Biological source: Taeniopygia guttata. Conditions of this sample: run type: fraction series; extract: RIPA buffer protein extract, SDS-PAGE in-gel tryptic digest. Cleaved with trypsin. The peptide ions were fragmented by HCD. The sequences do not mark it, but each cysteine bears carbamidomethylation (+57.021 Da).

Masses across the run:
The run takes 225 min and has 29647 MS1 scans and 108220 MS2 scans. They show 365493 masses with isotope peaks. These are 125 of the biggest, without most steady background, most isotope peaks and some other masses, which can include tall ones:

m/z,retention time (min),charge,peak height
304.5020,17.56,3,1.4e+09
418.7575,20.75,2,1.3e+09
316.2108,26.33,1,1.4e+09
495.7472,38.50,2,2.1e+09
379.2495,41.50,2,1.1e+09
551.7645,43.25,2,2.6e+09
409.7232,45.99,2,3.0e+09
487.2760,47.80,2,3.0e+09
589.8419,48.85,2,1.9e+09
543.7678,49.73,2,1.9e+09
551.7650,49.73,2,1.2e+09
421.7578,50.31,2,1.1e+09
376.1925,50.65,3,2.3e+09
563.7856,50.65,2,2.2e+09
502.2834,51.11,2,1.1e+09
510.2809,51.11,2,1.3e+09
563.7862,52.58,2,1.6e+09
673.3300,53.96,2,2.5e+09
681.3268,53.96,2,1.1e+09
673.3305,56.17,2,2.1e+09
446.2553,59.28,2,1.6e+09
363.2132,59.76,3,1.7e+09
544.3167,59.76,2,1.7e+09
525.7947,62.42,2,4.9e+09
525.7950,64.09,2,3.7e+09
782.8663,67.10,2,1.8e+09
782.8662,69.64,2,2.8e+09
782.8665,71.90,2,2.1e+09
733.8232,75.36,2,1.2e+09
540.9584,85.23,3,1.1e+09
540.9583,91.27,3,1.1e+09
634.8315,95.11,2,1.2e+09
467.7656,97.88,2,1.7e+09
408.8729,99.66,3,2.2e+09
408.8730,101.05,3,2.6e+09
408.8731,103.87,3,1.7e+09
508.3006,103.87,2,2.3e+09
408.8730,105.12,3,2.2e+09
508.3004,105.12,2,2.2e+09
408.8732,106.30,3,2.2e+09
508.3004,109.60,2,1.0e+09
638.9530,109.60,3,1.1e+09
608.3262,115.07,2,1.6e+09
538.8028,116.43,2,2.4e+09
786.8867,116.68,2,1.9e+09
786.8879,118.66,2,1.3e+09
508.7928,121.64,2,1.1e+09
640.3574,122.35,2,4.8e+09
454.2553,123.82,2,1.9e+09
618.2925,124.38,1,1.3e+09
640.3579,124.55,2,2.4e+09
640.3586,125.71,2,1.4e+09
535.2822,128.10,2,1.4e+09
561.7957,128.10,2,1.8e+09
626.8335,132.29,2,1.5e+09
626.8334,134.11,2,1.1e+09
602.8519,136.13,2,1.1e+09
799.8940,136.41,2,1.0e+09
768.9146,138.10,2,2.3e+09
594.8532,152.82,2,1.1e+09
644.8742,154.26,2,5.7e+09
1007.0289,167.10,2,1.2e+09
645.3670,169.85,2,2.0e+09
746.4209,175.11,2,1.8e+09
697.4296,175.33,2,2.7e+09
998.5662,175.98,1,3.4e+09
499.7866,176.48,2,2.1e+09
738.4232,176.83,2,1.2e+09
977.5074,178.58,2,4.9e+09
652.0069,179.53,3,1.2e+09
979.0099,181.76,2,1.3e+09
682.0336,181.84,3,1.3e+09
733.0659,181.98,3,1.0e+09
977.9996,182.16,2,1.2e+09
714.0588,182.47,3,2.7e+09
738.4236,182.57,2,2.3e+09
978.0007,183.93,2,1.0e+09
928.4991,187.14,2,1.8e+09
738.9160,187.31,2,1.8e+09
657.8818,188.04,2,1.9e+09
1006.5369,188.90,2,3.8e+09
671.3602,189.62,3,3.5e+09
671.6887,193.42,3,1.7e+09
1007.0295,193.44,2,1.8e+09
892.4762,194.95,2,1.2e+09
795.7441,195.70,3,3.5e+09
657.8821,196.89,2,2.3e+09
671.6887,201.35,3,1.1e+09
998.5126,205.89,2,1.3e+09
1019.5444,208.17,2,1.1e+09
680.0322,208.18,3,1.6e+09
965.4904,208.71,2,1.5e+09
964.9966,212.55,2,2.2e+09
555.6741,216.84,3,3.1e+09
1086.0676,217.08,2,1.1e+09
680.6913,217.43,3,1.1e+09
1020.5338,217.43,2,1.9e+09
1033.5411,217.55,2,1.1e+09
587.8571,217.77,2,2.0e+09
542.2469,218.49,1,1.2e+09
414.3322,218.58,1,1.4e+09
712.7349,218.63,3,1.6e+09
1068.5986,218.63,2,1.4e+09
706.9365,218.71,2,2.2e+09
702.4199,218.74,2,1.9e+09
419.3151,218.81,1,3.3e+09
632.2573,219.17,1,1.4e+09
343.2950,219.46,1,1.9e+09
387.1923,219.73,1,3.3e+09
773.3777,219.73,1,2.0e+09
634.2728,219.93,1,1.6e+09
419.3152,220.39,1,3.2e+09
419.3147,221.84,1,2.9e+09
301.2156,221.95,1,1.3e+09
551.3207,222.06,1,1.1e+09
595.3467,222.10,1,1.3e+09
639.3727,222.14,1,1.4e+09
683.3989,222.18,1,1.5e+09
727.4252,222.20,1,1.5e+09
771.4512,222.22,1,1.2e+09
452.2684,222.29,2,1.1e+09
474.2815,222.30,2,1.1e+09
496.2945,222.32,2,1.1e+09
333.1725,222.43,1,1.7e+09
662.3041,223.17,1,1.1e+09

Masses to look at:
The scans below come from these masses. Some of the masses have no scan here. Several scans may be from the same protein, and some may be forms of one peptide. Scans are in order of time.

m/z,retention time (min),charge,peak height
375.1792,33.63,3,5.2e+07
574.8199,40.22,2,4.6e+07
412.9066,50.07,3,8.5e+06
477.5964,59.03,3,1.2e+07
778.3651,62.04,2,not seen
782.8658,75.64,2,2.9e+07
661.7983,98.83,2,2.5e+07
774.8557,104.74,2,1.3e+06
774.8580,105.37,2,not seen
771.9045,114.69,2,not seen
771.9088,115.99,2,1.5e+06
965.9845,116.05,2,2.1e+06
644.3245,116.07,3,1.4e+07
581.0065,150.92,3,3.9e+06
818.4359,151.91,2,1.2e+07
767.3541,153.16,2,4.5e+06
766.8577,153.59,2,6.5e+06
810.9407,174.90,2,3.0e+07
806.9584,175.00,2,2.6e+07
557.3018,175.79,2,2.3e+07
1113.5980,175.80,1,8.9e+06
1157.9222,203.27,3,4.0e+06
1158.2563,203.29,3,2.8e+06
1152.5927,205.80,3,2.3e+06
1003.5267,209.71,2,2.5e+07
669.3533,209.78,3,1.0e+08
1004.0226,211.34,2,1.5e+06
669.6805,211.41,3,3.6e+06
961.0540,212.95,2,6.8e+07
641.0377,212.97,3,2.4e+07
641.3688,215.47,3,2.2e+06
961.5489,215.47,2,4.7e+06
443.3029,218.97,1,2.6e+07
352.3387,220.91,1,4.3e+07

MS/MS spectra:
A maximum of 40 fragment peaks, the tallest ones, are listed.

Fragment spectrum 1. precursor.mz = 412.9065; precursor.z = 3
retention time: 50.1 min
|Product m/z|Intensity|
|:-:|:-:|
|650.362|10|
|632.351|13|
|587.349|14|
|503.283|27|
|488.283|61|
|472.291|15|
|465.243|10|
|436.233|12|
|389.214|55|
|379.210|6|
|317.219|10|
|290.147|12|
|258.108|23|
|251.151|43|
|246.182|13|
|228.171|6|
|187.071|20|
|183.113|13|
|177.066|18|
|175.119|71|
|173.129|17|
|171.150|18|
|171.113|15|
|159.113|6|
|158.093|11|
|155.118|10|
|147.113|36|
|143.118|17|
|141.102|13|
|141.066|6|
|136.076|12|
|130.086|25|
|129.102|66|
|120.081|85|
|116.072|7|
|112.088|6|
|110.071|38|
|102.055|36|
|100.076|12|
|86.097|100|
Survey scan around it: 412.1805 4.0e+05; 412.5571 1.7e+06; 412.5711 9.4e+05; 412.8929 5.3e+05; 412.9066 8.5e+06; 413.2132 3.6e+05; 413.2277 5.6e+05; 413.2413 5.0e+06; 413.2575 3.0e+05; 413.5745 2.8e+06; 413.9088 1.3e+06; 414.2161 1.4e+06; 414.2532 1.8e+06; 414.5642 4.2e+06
Sequences that fit: {"LHQGITVVVDR": "99%"}
Fragment assignments: 175.119: y(1), 290.147: y(2), 389.214: y(3), 488.283: y(4), 587.349: y(5), 251.151: b(2), 379.210: b(3), 436.233: b(4), 650.362: b(6), 158.093: y(1)-NH3, 632.351: b(6)-H2O, 143.118: internal GI-CO, 171.113: internal GI, 86.097: Imm-L/I, 110.071: Imm-H, 112.088: Imm-R-NH3

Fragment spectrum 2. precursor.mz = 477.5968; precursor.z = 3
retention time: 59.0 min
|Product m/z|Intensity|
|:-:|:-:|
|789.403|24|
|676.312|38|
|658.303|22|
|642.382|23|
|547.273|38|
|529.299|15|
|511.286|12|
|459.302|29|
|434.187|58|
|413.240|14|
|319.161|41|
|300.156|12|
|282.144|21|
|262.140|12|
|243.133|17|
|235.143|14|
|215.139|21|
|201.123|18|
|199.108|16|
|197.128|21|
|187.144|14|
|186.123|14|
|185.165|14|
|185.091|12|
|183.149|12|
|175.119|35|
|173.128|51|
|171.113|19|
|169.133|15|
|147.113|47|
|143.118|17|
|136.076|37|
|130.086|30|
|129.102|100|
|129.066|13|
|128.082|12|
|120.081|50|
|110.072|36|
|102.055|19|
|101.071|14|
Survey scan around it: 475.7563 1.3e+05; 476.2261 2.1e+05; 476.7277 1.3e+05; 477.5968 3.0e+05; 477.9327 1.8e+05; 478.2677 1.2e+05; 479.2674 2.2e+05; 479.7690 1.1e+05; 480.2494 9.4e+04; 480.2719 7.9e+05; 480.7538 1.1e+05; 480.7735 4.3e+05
Sequences that fit: no reliable match

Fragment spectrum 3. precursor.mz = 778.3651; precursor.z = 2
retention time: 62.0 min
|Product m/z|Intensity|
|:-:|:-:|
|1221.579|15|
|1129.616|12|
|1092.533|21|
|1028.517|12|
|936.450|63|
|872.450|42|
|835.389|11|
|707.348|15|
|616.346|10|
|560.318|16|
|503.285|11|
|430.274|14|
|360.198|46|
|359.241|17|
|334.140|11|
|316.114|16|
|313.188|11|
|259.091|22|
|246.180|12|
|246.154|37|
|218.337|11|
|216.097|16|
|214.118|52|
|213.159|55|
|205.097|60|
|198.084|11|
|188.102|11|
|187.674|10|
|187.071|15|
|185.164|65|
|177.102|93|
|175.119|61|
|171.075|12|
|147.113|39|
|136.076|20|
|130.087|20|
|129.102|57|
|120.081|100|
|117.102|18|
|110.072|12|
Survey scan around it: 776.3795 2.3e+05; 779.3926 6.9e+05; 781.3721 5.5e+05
Sequences that fit: {"GFEEGVTQM[Oxidation]SLGQR selected as M+1": "99%"}
Fragment assignments: 175.119: y(1), 360.198: y(3), 560.318: y(5), 707.348: y(6), 936.450: y(8), 1092.533: y(10), 1221.579: y(11), 205.097: b(2), 334.140: b(3), 177.102: a(2), 187.071: internal EG, 259.091: internal EE, 316.114: internal EEG, 120.081: Imm-F

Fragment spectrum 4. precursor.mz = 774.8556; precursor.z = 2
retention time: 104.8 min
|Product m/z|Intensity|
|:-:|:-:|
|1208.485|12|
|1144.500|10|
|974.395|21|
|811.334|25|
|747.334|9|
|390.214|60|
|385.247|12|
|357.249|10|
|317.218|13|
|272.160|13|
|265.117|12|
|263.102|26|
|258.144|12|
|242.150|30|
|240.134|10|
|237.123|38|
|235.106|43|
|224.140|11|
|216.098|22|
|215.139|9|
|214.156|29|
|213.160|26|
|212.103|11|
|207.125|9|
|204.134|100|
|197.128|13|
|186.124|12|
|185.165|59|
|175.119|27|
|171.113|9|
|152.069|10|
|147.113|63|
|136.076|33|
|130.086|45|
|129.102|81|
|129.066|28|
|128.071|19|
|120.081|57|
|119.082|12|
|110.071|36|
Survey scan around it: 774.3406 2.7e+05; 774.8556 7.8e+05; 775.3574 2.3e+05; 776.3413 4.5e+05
Sequences that fit: {"VLQSFYCLM[Oxidation]EDK": "90%"}
Fragment assignments: 147.113: y(1), 811.334: y(6), 974.395: y(7), 1208.485: y(9), 213.160: b(2), 129.102: y(1)-H2O, 130.086: y(1)-NH3, 747.334: y(6)-CH4SO, 1144.500: y(9)-CH4SO, 185.165: a(2), 120.081: Imm-F, 136.076: Imm-Y

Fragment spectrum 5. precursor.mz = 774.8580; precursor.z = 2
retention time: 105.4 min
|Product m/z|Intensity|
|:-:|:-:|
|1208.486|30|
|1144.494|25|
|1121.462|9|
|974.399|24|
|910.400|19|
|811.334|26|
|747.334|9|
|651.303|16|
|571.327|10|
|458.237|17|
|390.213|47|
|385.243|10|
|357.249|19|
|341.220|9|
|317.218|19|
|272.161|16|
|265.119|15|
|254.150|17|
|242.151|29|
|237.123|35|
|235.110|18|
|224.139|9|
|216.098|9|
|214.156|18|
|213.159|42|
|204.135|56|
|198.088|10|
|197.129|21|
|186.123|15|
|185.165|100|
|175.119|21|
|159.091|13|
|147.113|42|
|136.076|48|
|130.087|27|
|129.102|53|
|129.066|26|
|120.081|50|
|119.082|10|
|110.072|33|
Same precursor as scan 4. Recurring here: that scan's b(2), y(1), y(6), y(7) and y(9).
Sequences that fit: {"VLQSFYCLM[Oxidation]EDK": "99%"}
Fragment assignments: 147.113: y(1), 651.303: y(5), 811.334: y(6), 974.399: y(7), 1121.462: y(8), 1208.486: y(9), 213.159: b(2), 341.220: b(3), 129.102: y(1)-H2O, 130.087: y(1)-NH3, 747.334: y(6)-CH4SO, 910.400: y(7)-CH4SO, 1144.494: y(9)-CH4SO, 185.165: a(2), 198.088: internal QS-H2O, 214.156: internal LQ-CO, 216.098: internal QS, 235.110: internal SF, 242.151: internal LQ, 120.081: Imm-F, 136.076: Imm-Y

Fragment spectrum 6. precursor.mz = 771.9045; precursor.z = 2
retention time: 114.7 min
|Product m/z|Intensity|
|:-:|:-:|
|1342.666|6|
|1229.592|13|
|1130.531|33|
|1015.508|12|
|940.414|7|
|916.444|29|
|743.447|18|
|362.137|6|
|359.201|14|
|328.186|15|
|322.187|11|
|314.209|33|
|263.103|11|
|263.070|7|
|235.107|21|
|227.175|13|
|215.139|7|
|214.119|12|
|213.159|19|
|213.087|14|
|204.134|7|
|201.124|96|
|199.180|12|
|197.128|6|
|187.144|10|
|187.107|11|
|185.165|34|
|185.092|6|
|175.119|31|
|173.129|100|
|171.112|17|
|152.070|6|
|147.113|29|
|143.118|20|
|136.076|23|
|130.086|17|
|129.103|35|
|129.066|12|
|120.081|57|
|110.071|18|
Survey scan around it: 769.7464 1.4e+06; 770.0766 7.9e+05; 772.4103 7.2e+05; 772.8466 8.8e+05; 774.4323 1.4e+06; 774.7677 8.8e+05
Sequences that fit: {"TVLVDVGTGYYVEK": "90%"}
Fragment assignments: 147.113: y(1), 916.444: y(8), 1015.508: y(9), 1130.531: y(10), 1229.592: y(11), 1342.666: y(12), 201.124: b(2), 314.209: b(3), 129.103: y(1)-H2O, 130.086: y(1)-NH3, 173.129: a(2), 185.165: internal VL-CO, 213.159: internal VL, 328.186: internal LVD, 136.076: Imm-Y

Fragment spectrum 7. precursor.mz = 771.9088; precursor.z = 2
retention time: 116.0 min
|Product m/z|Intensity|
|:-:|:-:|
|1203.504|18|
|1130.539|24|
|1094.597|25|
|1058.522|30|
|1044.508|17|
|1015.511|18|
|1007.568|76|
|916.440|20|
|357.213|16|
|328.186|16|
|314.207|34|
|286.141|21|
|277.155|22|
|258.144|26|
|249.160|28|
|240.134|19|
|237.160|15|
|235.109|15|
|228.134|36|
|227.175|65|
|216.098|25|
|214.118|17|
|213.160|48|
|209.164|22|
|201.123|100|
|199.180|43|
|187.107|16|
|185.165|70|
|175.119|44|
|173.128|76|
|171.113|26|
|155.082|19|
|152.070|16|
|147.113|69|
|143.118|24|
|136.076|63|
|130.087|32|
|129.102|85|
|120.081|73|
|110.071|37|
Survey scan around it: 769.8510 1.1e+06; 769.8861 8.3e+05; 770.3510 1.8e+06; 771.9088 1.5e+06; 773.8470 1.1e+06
Same precursor as scan 6. The peaks in common include that scan's b(2), b(3), y(1), y(8), y(9) and y(10).
Sequences that fit: {"TVLVDVGTGYYVEK": "90%"}
Fragment assignments: 147.113: y(1), 916.440: y(8), 1015.511: y(9), 1130.539: y(10), 201.123: b(2), 314.207: b(3), 129.102: y(1)-H2O, 130.087: y(1)-NH3, 258.144: y(2)-H2O, 357.213: y(3)-H2O, 173.128: a(2), 216.098: internal GTG, 328.186: internal LVD, 136.076: Imm-Y

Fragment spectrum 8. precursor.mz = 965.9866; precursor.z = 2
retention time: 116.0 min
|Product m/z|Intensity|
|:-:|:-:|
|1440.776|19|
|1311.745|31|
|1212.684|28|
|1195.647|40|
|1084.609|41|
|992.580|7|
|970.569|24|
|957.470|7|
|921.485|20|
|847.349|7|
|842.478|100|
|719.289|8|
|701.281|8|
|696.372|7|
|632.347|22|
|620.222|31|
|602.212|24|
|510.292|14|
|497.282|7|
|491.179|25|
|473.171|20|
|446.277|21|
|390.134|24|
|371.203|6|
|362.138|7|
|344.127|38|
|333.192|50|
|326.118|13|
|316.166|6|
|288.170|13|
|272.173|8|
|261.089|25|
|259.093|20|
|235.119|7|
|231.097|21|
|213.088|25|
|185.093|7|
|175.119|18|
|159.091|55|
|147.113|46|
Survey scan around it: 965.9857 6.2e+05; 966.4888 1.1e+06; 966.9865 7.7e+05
Sequences that fit: {"ETMEEVQNKPLGELWK": "99%"}
Fragment assignments: 147.113: y(1), 333.192: y(2), 446.277: y(3), 632.347: y(5), 842.478: y(7), 970.569: y(8), 1084.609: y(9), 1212.684: y(10), 1311.745: y(11), 1440.776: y(12), 231.097: b(2), 362.138: b(3), 491.179: b(4), 620.222: b(5), 719.289: b(6), 847.349: b(7), 316.166: y(2)-NH3, 1195.647: y(10)-NH3, 213.088: b(2)-H2O, 344.127: b(3)-H2O, 473.171: b(4)-H2O, 602.212: b(5)-H2O, 701.281: b(6)-H2O, 957.470: precursor-NH3^2, 259.093: internal EE, 261.089: internal ME, 371.203: internal QNK, 390.134: internal MEE, 510.292: internal PLGEL, 696.372: internal PLGELW, 159.091: Imm-W

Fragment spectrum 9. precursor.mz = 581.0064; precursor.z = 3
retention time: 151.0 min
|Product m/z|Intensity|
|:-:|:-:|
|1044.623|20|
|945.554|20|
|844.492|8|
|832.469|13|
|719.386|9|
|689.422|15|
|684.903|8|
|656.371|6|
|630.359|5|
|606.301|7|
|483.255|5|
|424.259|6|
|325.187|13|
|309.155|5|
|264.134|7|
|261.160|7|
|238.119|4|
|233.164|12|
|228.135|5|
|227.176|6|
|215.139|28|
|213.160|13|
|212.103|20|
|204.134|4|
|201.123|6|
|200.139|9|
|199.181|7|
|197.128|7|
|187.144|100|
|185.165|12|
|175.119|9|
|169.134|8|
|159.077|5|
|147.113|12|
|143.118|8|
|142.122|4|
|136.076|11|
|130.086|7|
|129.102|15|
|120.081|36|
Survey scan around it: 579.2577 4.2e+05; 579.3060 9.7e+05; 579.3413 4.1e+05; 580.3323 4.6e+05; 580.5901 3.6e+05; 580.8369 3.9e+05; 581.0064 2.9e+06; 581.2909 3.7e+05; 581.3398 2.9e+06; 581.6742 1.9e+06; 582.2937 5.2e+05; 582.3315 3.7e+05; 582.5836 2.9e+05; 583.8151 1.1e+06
Sequences that fit: {"TLASPNIVIILCGNKK": "99%"}
Fragment assignments: 147.113: y(1), 606.301: y(5), 719.386: y(6), 832.469: y(7), 945.554: y(8), 1044.623: y(9), 684.903: y(12)^2, 215.139: b(2), 129.102: y(1)-H2O, 130.086: y(1)-NH3, 197.128: b(2)-H2O, 187.144: a(2), 159.077: internal AS, 185.165: internal IV-CO, 199.181: internal II-CO, 200.139: internal NI-CO, 212.103: internal PN, 213.160: internal IV, 227.176: internal II, 228.135: internal NI, 325.187: internal PNI

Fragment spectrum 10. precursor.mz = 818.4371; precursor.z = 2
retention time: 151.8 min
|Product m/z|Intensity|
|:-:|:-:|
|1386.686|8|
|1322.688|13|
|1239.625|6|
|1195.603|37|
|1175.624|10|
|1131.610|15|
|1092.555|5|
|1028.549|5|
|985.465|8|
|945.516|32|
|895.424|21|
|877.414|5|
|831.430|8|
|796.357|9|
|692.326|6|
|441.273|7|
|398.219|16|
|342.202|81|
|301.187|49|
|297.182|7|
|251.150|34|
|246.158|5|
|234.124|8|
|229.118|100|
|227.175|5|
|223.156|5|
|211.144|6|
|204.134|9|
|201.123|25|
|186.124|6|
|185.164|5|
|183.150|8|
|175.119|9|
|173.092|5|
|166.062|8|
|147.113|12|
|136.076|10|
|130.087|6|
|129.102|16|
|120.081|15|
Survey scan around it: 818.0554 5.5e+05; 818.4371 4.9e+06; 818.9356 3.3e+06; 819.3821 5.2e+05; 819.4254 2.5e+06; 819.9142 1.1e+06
Sequences that fit: {"DLLVPLTSSM[Oxidation]YVPGK": "99%"}
Fragment assignments: 147.113: y(1), 204.134: y(2), 301.187: y(3), 985.465: y(9), 1195.603: y(11), 229.118: b(2), 342.202: b(3), 441.273: b(4), 129.102: y(1)-H2O, 130.087: y(1)-NH3, 186.124: y(2)-H2O, 1131.610: y(11)-CH4SO, 201.123: a(2), 183.150: internal PL-CO, 211.144: internal PL, 227.175: internal LL, 136.076: Imm-Y

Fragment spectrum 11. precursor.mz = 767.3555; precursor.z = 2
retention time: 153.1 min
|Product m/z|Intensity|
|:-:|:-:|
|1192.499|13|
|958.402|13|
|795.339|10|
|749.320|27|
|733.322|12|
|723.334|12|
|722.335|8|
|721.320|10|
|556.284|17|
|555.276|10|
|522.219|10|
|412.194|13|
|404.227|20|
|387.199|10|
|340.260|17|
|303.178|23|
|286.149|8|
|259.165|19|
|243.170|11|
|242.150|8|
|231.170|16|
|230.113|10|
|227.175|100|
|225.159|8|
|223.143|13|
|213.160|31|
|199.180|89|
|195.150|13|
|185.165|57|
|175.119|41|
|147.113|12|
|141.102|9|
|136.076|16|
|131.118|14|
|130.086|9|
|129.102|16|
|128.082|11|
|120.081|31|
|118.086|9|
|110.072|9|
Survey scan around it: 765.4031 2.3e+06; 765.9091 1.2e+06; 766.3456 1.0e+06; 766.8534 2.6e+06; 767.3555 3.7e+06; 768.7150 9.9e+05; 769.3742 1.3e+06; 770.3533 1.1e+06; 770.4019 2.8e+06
Sequences that fit: {"VLQSFYCLMEDK selected as M+1": "65%", "VLQ[Deamidated]SFYCLMEDK": "35%"}
The 1 Da shift has two readings: isotope or deamidation.
Fragment assignments under the best match: 147.113: y(1), 522.219: y(4), 795.339: y(6), 958.402: y(7), 1192.499: y(9), 213.160: b(2), 129.102: y(1)-H2O, 130.086: y(1)-NH3, 195.150: b(2)-H2O, 185.165: a(2), 120.081: Imm-F, 136.076: Imm-Y

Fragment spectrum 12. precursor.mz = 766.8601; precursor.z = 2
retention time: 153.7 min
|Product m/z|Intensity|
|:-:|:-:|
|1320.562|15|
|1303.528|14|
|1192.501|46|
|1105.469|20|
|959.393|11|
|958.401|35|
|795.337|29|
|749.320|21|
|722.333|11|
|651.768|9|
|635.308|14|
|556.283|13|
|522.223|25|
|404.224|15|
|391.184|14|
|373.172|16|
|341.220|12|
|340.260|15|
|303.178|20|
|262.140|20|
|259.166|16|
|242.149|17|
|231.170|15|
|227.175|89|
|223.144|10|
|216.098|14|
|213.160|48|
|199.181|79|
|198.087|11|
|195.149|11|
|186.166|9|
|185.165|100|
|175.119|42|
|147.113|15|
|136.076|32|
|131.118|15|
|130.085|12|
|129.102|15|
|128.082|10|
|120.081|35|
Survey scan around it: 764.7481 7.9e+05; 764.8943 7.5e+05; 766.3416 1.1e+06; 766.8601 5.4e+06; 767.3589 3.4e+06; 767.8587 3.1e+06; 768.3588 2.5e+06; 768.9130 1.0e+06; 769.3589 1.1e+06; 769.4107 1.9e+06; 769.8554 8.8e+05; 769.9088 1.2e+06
Compared with scan 4, the neutral mass is about 15.99 Da lighter. Shared peaks include that scan's b(2) and y(1). Shifted by that mass: that scan's y(6) to 795.337, y(7) to 958.401, y(9) to 1192.501.
Sequences that fit: {"VLQSFYCLMEDK": "99%"}
Fragment assignments: 147.113: y(1), 262.140: y(2), 391.184: y(3), 522.223: y(4), 635.308: y(5), 795.337: y(6), 958.401: y(7), 1105.469: y(8), 1192.501: y(9), 1320.562: y(10), 213.160: b(2), 341.220: b(3), 129.102: y(1)-H2O, 130.085: y(1)-NH3, 373.172: y(3)-H2O, 1303.528: y(10)-NH3, 195.149: b(2)-H2O, 185.165: a(2), 198.087: internal QS-H2O, 216.098: internal QS, 242.149: internal LQ, 120.081: Imm-F, 136.076: Imm-Y, 186.166: a(2) M+1

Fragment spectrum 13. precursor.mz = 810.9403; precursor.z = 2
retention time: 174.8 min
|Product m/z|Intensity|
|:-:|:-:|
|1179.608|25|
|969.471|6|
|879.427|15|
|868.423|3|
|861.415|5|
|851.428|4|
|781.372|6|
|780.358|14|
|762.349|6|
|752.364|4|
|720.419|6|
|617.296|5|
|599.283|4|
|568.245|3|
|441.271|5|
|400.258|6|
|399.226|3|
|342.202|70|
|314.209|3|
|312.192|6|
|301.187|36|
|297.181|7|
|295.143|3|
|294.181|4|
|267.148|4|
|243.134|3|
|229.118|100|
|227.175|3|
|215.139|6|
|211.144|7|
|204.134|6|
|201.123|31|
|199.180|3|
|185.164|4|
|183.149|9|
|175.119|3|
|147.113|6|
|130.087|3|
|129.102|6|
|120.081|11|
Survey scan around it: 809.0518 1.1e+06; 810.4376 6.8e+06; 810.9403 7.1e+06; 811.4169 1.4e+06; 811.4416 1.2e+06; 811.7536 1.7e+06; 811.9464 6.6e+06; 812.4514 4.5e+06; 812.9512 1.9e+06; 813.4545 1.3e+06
Sequences that fit: {"DLLVPLTSSMYVPGK selected as M+1": "99%"}
Fragment assignments: 147.113: y(1), 204.134: y(2), 301.187: y(3), 400.258: y(4), 868.423: y(8), 969.471: y(9), 1179.608: y(11), 229.118: b(2), 342.202: b(3), 441.271: b(4), 129.102: y(1)-H2O, 130.087: y(1)-NH3, 201.123: a(2), 314.209: a(3), 183.149: internal PL-CO, 199.180: internal LL-CO, 211.144: internal PL, 215.139: internal LT, 227.175: internal LL, 294.181: internal PLT-H2O, 312.192: internal PLT, 399.226: internal PLTS, 617.296: internal PLTSSM

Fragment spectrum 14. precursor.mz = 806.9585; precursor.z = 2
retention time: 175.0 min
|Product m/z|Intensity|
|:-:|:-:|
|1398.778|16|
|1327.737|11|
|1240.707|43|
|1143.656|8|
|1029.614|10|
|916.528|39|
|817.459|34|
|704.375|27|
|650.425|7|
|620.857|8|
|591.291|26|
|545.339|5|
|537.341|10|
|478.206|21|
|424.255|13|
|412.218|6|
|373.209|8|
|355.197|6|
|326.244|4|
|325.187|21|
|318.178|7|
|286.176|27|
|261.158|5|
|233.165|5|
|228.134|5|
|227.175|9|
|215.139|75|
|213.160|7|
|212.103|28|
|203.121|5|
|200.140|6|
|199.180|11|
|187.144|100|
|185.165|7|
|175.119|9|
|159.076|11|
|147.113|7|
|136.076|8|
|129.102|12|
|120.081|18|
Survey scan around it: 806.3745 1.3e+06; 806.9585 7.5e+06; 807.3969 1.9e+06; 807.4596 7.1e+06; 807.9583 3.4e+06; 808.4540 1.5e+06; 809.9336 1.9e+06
Relative to scan 9, this peptide measures about 128.09 Da lighter. Recurring here: that scan's b(2) and y(1). Moved by the same mass: that scan's y(5) to 478.206 (y(4) here), y(6) to 591.291 (y(5) here), y(7) to 704.375 (y(6) here), y(8) to 817.459 (y(7) here), y(9) to 916.528 (y(8) here).
Sequences that fit: {"TLASPNIVIILCGNK": "99%"}
Fragment assignments: 147.113: y(1), 261.158: y(2), 318.178: y(3), 478.206: y(4), 591.291: y(5), 704.375: y(6), 817.459: y(7), 916.528: y(8), 1029.614: y(9), 1143.656: y(10), 1240.707: y(11), 620.857: y(11)^2, 1327.737: y(12), 1398.778: y(13), 215.139: b(2), 286.176: b(3), 373.209: b(4), 129.102: y(1)-H2O, 355.197: b(4)-H2O, 187.144: a(2), 159.076: internal AS, 185.165: internal IV-CO, 199.180: internal II-CO, 200.140: internal NI-CO, 212.103: internal PN, 213.160: internal IV, 227.175: internal II, 228.134: internal NI, 325.187: internal PNI, 326.244: internal IVI, 412.218: internal SPNI, 424.255: internal PNIV, 537.341: internal PNIVI, 650.425: internal PNIVII

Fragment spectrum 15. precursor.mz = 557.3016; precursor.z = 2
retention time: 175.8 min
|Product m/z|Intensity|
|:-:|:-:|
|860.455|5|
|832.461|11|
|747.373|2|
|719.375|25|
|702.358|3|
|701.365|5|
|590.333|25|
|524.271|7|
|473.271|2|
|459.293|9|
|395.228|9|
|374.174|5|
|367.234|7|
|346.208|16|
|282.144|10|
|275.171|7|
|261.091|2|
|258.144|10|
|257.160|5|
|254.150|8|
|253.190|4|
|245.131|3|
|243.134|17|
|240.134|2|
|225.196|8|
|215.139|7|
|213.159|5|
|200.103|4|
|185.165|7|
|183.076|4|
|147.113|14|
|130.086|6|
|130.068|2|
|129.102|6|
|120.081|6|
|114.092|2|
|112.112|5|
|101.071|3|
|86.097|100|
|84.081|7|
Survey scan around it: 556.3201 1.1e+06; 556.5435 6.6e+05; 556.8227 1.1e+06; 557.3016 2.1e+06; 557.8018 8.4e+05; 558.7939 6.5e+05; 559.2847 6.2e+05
Sequences that fit: {"[Gln->pyro-Glu]-QAVLEMLAQK": "99%"}
Fragment assignments: 147.113: y(1), 275.171: y(2), 346.208: y(3), 459.293: y(4), 590.333: y(5), 719.375: y(6), 832.461: y(7), 183.076: b(2), 282.144: b(3), 395.228: b(4), 524.271: b(5), 129.102: y(1)-H2O, 130.086: y(1)-NH3, 257.160: y(2)-H2O, 258.144: y(2)-NH3, 701.365: y(6)-H2O, 254.150: a(3), 367.234: a(4), 185.165: internal VL-CO, 200.103: internal AQ, 213.159: internal VL, 215.139: internal LE-CO, 243.134: internal LE, 245.131: internal ML, 261.091: internal EM, 374.174: internal LEM, 84.081: Imm-K-NH3, 86.097: Imm-L/I, 101.071: Imm-Q

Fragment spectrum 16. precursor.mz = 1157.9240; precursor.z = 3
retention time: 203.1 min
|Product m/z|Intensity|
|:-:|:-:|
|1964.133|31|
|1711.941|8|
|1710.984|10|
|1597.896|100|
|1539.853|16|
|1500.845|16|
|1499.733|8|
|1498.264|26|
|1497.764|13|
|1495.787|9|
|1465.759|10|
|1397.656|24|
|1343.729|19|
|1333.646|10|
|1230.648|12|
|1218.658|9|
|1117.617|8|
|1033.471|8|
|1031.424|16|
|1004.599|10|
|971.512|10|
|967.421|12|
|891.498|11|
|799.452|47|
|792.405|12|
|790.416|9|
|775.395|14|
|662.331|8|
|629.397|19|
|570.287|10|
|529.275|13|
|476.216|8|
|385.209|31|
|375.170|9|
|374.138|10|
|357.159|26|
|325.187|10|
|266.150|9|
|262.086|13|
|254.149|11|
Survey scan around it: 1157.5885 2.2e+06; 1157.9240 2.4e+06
Sequences that fit: {"LTCTPEM[Oxidation]AYGATGHPGVIPPNATLLFDVELLR selected as M+2": "80%"}
Fragment assignments: 629.397: y(5), 891.498: y(7), 1500.845: y(13), 1597.896: y(14), 799.452: y(14)^2, 1710.984: y(15), 1964.133: y(18), 1497.764: y(28)^2, 375.170: b(3), 476.216: b(4), 357.159: b(3)-H2O, 254.149: internal PGV, 262.086: internal TC, 374.138: internal PEM[Oxidation], 1498.264: y(28)^2 M+1

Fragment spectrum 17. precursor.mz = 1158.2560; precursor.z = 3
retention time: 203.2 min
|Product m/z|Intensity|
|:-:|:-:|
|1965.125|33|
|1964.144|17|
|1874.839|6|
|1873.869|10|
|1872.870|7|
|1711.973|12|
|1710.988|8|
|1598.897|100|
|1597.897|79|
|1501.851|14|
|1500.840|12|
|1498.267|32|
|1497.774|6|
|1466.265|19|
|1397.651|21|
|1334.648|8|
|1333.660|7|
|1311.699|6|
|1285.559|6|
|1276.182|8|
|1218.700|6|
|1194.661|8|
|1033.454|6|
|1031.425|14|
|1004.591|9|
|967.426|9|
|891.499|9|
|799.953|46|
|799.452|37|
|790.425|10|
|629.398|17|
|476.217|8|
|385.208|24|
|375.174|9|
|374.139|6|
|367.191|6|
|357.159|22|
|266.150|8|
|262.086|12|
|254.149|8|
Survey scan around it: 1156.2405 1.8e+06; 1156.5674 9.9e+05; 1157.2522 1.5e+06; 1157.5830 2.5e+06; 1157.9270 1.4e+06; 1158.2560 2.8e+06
Sequences that fit: {"LTCTPEM[Oxidation]AYGATGHPGVIPPN[Deamidated]ATLLFDVELLR selected as M+2": "80%", "LTCTPEM[Oxidation]AYGATGHPGVIPPNATLLFDVELLR selected as M+3": "10%"}
The 1 Da shift has two readings: isotope or deamidation.
Fragment assignments under the best match: 629.398: y(5), 891.499: y(7), 1004.591: y(8), 1218.700: y(10), 1501.851: y(13), 1598.897: y(14), 799.953: y(14)^2, 1711.973: y(15), 1965.125: y(18), 1194.661: y(23)^2, 1276.182: y(24)^2, 1311.699: y(25)^2, 1498.267: y(28)^2, 375.174: b(3), 476.217: b(4), 1872.870: b(18), 1466.265: y(28)-CH4SO^2, 357.159: b(3)-H2O, 254.149: internal PGV, 262.086: internal TC, 374.139: internal PEM[Oxidation], 1873.869: b(18) M+1

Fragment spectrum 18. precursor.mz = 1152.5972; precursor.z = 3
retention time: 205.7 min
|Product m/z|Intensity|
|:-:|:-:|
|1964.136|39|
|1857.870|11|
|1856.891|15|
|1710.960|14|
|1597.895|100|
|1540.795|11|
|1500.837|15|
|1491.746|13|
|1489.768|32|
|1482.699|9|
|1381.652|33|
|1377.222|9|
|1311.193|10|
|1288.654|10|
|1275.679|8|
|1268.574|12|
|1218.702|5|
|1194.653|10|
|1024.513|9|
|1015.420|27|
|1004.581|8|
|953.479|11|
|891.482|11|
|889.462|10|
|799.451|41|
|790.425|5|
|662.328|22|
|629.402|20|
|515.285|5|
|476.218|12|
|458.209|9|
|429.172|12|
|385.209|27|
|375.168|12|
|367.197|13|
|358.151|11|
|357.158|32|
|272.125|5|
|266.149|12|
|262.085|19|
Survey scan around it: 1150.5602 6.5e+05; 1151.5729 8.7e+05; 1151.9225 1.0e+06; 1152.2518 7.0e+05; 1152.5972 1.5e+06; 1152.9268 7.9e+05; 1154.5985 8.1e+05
Sequences that fit: {"LTCTPEMAYGATGHPGVIPPNATLLFDVELLR selected as M+2": "90%"}
Fragment assignments: 629.402: y(5), 891.482: y(7), 1004.581: y(8), 1218.702: y(10), 1500.837: y(13), 1597.895: y(14), 799.451: y(14)^2, 1710.960: y(15), 1964.136: y(18), 1275.679: y(24)^2, 1311.193: y(25)^2, 1489.768: y(28)^2, 375.168: b(3), 476.218: b(4), 1856.891: b(18), 357.158: b(3)-H2O, 458.209: b(4)-H2O, 262.085: internal TC

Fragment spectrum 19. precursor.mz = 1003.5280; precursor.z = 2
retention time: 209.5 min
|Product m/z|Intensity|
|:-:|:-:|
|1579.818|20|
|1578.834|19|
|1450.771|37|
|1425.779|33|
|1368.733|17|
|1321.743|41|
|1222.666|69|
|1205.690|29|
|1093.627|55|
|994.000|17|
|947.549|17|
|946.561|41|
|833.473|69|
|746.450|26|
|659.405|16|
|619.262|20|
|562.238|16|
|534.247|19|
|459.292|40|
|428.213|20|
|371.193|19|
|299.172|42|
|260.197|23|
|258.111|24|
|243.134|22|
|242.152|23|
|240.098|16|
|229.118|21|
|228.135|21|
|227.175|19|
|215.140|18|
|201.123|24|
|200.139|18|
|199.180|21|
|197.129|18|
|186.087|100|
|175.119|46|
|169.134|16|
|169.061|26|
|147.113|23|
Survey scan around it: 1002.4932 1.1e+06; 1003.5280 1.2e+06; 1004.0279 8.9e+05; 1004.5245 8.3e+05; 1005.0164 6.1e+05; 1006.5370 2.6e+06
Sequences that fit: {"GQLEQEVEFLSSSLAQLK": "99%"}
Fragment assignments: 147.113: y(1), 260.197: y(2), 459.292: y(4), 659.405: y(6), 833.473: y(8), 946.561: y(9), 1093.627: y(10), 1222.666: y(11), 1321.743: y(12), 1450.771: y(13), 1578.834: y(14), 186.087: b(2), 299.172: b(3), 428.213: b(4), 169.061: b(2)-NH3, 201.123: internal LS, 215.140: internal LE-CO, 229.118: internal EV, 240.098: internal EQ-H2O, 242.152: internal QL, 243.134: internal LE, 258.111: internal EQ, 371.193: internal QLE

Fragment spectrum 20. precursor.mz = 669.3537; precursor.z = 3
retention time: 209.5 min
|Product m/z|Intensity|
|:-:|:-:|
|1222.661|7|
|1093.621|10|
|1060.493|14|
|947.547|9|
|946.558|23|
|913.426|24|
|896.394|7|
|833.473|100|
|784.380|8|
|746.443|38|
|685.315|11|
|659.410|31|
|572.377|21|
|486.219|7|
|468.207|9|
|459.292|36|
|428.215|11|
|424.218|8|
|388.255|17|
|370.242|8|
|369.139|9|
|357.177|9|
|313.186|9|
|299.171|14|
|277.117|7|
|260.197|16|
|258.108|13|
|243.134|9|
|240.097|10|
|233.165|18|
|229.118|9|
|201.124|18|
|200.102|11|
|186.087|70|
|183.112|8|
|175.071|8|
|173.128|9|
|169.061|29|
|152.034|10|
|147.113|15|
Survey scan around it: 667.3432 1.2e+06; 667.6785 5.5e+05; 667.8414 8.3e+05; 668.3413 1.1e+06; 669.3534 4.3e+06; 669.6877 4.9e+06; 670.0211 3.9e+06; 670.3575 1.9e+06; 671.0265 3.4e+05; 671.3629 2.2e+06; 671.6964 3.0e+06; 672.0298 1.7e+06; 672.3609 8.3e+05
Same neutral mass as scan 19, in a different charge state and at about the same time. The peaks in common include that scan's y(1), y(2), y(4), y(6), y(8), y(9), y(10) and y(11).
Sequences that fit: {"GQLEQEVEFLSSSLAQLK": "99%"}
Fragment assignments: 147.113: y(1), 260.197: y(2), 388.255: y(3), 459.292: y(4), 572.377: y(5), 659.410: y(6), 746.443: y(7), 833.473: y(8), 946.558: y(9), 1093.621: y(10), 1222.661: y(11), 186.087: b(2), 299.171: b(3), 428.215: b(4), 685.315: b(6), 784.380: b(7), 913.426: b(8), 1060.493: b(9), 370.242: y(3)-H2O, 169.061: b(2)-NH3, 896.394: b(8)-NH3, 173.128: internal LS-CO, 175.071: internal SS, 183.112: internal LS-H2O, 200.102: internal AQ, 201.124: internal LS, 229.118: internal EV, 240.097: internal EQ-H2O, 243.134: internal LE, 258.108: internal EQ, 277.117: internal EF, 313.186: internal LAQ, 357.177: internal QEV, 486.219: internal EQEV

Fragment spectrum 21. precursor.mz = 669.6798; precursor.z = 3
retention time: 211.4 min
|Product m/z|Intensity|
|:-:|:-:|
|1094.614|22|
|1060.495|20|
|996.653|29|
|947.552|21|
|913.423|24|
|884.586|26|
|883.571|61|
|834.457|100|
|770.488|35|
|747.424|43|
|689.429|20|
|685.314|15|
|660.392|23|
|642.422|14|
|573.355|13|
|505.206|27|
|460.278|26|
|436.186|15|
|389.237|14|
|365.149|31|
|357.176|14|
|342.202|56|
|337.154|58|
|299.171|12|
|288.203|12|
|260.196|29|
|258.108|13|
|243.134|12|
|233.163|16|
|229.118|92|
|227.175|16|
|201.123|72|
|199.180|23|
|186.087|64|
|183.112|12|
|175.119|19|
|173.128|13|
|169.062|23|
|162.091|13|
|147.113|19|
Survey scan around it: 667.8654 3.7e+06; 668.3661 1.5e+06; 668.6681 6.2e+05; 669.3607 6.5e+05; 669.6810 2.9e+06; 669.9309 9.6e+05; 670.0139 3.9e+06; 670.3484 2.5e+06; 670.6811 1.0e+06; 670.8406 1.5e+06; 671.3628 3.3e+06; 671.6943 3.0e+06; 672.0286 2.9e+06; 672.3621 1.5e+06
Compared with scan 19, this peptide measures about 0.98 Da heavier. The peaks in common include that scan's b(2), b(3), y(1) and y(2). Shifted by that mass: scan 19's y(4) to 460.278, y(6) to 660.392, y(8) to 834.457, y(10) to 1094.614.
Sequences that fit: {"GQLEQEVEFLSSSLAQ[Deamidated]LK": "99%"}
Fragment assignments: 147.113: y(1), 260.196: y(2), 389.237: y(3), 460.278: y(4), 573.355: y(5), 660.392: y(6), 747.424: y(7), 834.457: y(8), 1094.614: y(10), 186.087: b(2), 299.171: b(3), 685.314: b(6), 913.423: b(8), 1060.495: b(9), 169.062: b(2)-NH3, 173.128: internal LS-CO, 183.112: internal LS-H2O, 201.123: internal LS, 229.118: internal EV, 243.134: internal LE, 258.108: internal EQ, 357.176: internal QEV

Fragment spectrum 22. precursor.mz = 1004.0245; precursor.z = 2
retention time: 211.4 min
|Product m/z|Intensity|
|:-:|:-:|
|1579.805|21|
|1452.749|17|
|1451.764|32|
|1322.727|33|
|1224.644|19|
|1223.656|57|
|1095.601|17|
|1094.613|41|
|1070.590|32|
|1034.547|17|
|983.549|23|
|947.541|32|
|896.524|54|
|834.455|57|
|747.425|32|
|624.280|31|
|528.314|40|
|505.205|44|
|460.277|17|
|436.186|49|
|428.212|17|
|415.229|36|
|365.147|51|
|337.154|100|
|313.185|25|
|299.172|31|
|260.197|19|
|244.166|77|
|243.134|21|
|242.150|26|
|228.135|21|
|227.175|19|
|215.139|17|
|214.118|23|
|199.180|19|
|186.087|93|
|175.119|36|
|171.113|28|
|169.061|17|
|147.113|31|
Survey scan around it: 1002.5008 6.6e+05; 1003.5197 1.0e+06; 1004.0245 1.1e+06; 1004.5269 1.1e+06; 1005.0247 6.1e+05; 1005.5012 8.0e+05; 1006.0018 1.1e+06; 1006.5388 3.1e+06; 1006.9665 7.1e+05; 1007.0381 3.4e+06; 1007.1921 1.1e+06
Same neutral mass as scan 21, in a different charge state and at about the same time. The peaks in common include scan 21's b(2), b(3), y(1), y(2), y(4), y(7), y(8) and y(10).
Sequences that fit: {"GQLEQEVEFLSSSLAQ[Deamidated]LK": "98%"}
Fragment assignments: 147.113: y(1), 260.197: y(2), 460.277: y(4), 747.425: y(7), 834.455: y(8), 947.541: y(9), 1094.613: y(10), 1223.656: y(11), 1322.727: y(12), 1451.764: y(13), 186.087: b(2), 299.172: b(3), 428.212: b(4), 169.061: b(2)-NH3

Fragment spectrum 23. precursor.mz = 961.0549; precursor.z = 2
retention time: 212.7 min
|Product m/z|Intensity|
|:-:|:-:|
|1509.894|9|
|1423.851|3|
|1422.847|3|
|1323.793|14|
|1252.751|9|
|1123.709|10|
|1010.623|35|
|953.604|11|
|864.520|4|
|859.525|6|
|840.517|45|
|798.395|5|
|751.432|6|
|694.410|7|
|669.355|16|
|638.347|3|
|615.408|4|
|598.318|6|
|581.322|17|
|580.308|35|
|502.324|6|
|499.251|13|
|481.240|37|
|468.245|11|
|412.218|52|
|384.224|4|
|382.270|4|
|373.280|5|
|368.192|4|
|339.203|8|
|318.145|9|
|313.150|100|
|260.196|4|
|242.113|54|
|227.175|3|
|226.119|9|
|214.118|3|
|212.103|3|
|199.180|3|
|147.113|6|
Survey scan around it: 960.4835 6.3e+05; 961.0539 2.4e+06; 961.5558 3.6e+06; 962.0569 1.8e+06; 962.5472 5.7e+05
Sequences that fit: {"[Acetyl]-AQAVSVAELGLPQLELLK": "99%"}
Fragment assignments: 147.113: y(1), 260.196: y(2), 373.280: y(3), 502.324: y(4), 615.408: y(5), 840.517: y(7), 953.604: y(8), 1010.623: y(9), 1123.709: y(10), 1252.751: y(11), 1323.793: y(12), 1422.847: y(13), 1509.894: y(14), 242.113: b(2), 313.150: b(3), 412.218: b(4), 499.251: b(5), 598.318: b(6), 669.355: b(7), 798.395: b(8), 481.240: b(5)-H2O, 580.308: b(6)-H2O, 214.118: a(2), 384.224: a(4), 199.180: internal LL-CO, 226.119: internal PQ, 227.175: internal LL, 339.203: internal LPQ, 468.245: internal PQLE, 694.410: internal PQLELL, 1423.851: y(13) M+1

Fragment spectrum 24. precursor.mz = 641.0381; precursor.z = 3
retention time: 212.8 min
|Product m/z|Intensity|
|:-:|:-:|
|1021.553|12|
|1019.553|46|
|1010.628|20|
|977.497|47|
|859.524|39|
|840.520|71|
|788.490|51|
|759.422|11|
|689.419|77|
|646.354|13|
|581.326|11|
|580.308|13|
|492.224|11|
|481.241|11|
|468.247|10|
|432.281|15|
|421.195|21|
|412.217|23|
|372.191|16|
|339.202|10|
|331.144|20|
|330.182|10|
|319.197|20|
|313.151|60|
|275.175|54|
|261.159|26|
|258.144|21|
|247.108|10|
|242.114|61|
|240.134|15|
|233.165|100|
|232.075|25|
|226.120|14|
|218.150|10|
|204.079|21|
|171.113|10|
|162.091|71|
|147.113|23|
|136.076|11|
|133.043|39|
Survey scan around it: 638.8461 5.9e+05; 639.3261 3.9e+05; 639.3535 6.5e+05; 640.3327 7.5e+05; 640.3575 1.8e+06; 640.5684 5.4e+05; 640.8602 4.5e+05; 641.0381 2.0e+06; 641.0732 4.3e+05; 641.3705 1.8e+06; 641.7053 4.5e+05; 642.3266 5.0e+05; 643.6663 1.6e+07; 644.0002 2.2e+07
The same neutral mass as scan 23, in a different charge state and at about the same time. Shared peaks include that scan's b(2), b(3), b(4), y(1), y(7) and y(9).
Sequences that fit: {"[Acetyl]-AQAVSVAELGLPQLELLK": "90%"}
Fragment assignments: 147.113: y(1), 840.520: y(7), 1010.628: y(9), 242.114: b(2), 313.151: b(3), 412.217: b(4), 481.241: b(5)-H2O, 580.308: b(6)-H2O, 240.134: internal AVS-H2O, 258.144: internal AVS, 339.202: internal LPQ, 468.247: internal PQLE, 581.326: internal PQLEL
Probably co-isolated: FLCAVGTVLTAK (2+, m/z 640.36): 218.150: y(2), 261.159: b(2), 319.197: y(3), 432.281: y(4), 689.419: y(7), 788.490: y(8), 859.524: y(9), 1019.553: y(10)

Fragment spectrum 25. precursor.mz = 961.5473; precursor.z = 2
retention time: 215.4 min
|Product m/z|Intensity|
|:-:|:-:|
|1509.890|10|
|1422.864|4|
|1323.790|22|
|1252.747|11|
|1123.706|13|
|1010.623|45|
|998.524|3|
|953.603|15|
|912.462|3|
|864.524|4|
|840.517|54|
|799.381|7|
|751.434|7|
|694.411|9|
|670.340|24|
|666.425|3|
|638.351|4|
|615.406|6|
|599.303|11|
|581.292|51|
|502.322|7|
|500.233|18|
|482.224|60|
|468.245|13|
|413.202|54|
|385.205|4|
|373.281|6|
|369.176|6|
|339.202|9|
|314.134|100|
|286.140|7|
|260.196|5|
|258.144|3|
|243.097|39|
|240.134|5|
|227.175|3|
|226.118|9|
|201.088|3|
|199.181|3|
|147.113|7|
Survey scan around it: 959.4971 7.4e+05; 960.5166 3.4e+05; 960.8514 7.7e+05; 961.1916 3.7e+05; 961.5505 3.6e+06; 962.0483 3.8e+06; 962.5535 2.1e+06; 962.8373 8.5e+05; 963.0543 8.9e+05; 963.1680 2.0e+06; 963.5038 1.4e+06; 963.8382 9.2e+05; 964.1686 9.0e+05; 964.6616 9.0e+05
Relative to scan 23, the neutral mass is about 0.98 Da heavier. Shared peaks include scan 23's y(7), y(8), y(9), y(10), y(11), y(12), y(13) and y(14).
Sequences that fit: {"[Carbamyl]-AQAVSVAELGLPQLELLK": "85%"}
Fragment assignments: 147.113: y(1), 260.196: y(2), 373.281: y(3), 502.322: y(4), 615.406: y(5), 840.517: y(7), 953.603: y(8), 1010.623: y(9), 1123.706: y(10), 1252.747: y(11), 1323.790: y(12), 1422.864: y(13), 1509.890: y(14), 240.134: internal AVS-H2O, 258.144: internal AVS, 339.202: internal LPQ, 468.245: internal PQLE, 694.411: internal PQLELL

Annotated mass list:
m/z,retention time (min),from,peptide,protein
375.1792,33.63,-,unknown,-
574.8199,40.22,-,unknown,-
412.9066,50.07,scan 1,LHQGITVVVDR,DTYMK
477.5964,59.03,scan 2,unknown,-
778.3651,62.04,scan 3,GFEEGVTQM[Oxidation]SLGQR selected as M+1,FKBP1B
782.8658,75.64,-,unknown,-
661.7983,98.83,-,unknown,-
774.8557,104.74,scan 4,VLQSFYCLM[Oxidation]EDK,DTYMK
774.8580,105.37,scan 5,VLQSFYCLM[Oxidation]EDK,DTYMK
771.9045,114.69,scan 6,TVLVDVGTGYYVEK,PFDN5
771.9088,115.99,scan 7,TVLVDVGTGYYVEK,PFDN5
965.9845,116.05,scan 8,ETMEEVQNKPLGELWK,DTYMK
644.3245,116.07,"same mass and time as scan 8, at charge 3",ETMEEVQNKPLGELWK,DTYMK
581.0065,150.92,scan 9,TLASPNIVIILCGNKK,Uncharacterized protein (A0A674GI86)
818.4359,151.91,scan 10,DLLVPLTSSM[Oxidation]YVPGK,PFDN5
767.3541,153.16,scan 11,VLQSFYCLMEDK selected as M+1 (uncertain),DTYMK
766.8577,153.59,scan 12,VLQSFYCLMEDK,DTYMK
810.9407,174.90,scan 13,DLLVPLTSSMYVPGK selected as M+1,PFDN5
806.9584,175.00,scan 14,TLASPNIVIILCGNK,Uncharacterized protein (A0A674GI86)
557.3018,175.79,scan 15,[Gln->pyro-Glu]-QAVLEMLAQK,PFDN5
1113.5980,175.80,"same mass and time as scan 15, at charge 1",[Gln->pyro-Glu]-QAVLEMLAQK,PFDN5
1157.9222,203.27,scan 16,LTCTPEM[Oxidation]AYGATGHPGVIPPNATLLFDVELLR selected as M+2 (uncertain),"FKBP1B, if the peptide is right"
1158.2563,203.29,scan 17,LTCTPEM[Oxidation]AYGATGHPGVIPPN[Deamidated]ATLLFDVELLR selected as M+2 (uncertain),FKBP1B
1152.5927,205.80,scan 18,LTCTPEMAYGATGHPGVIPPNATLLFDVELLR selected as M+2,FKBP1B
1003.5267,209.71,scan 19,GQLEQEVEFLSSSLAQLK,PFDN5
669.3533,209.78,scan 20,GQLEQEVEFLSSSLAQLK,PFDN5
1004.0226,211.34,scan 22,GQLEQEVEFLSSSLAQ[Deamidated]LK,PFDN5
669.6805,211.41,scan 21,GQLEQEVEFLSSSLAQ[Deamidated]LK,PFDN5
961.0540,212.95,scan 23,[Acetyl]-AQAVSVAELGLPQLELLK,PFDN5
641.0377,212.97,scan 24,[Acetyl]-AQAVSVAELGLPQLELLK,PFDN5
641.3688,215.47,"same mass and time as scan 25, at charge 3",[Carbamyl]-AQAVSVAELGLPQLELLK,PFDN5
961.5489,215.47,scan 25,[Carbamyl]-AQAVSVAELGLPQLELLK,PFDN5
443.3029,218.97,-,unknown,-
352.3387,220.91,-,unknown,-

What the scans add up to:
- Scans 1, 4, 5, 8, 11 and 12: 3 peptides of dTMP kinase (DTYMK, A0A674H3H3). These scans cover residues 105-115, 178-189 and 215-230 of its 230 residues.
- Scans 3, 17 and 18: 2 peptides of peptidylprolyl isomerase (FKBP1B, H0ZSI4). These scans cover residues 59-72 and 75-106 of its 108 residues. Scan 16 may belong here too.
- Scans 6, 7, 10, 13, 15, 19, 20, 21, 22, 23, 24 and 25: 5 peptides of Prefoldin subunit 5 (PFDN5, A0A674H2H5). These scans cover residues 2-37, 61-75, 81-94 and 129-138 of its 151 residues.
- Scans 9 and 14: 2 peptides of Uncharacterized protein (A0A674GI86). These scans cover residues 261-276 of its 422 residues.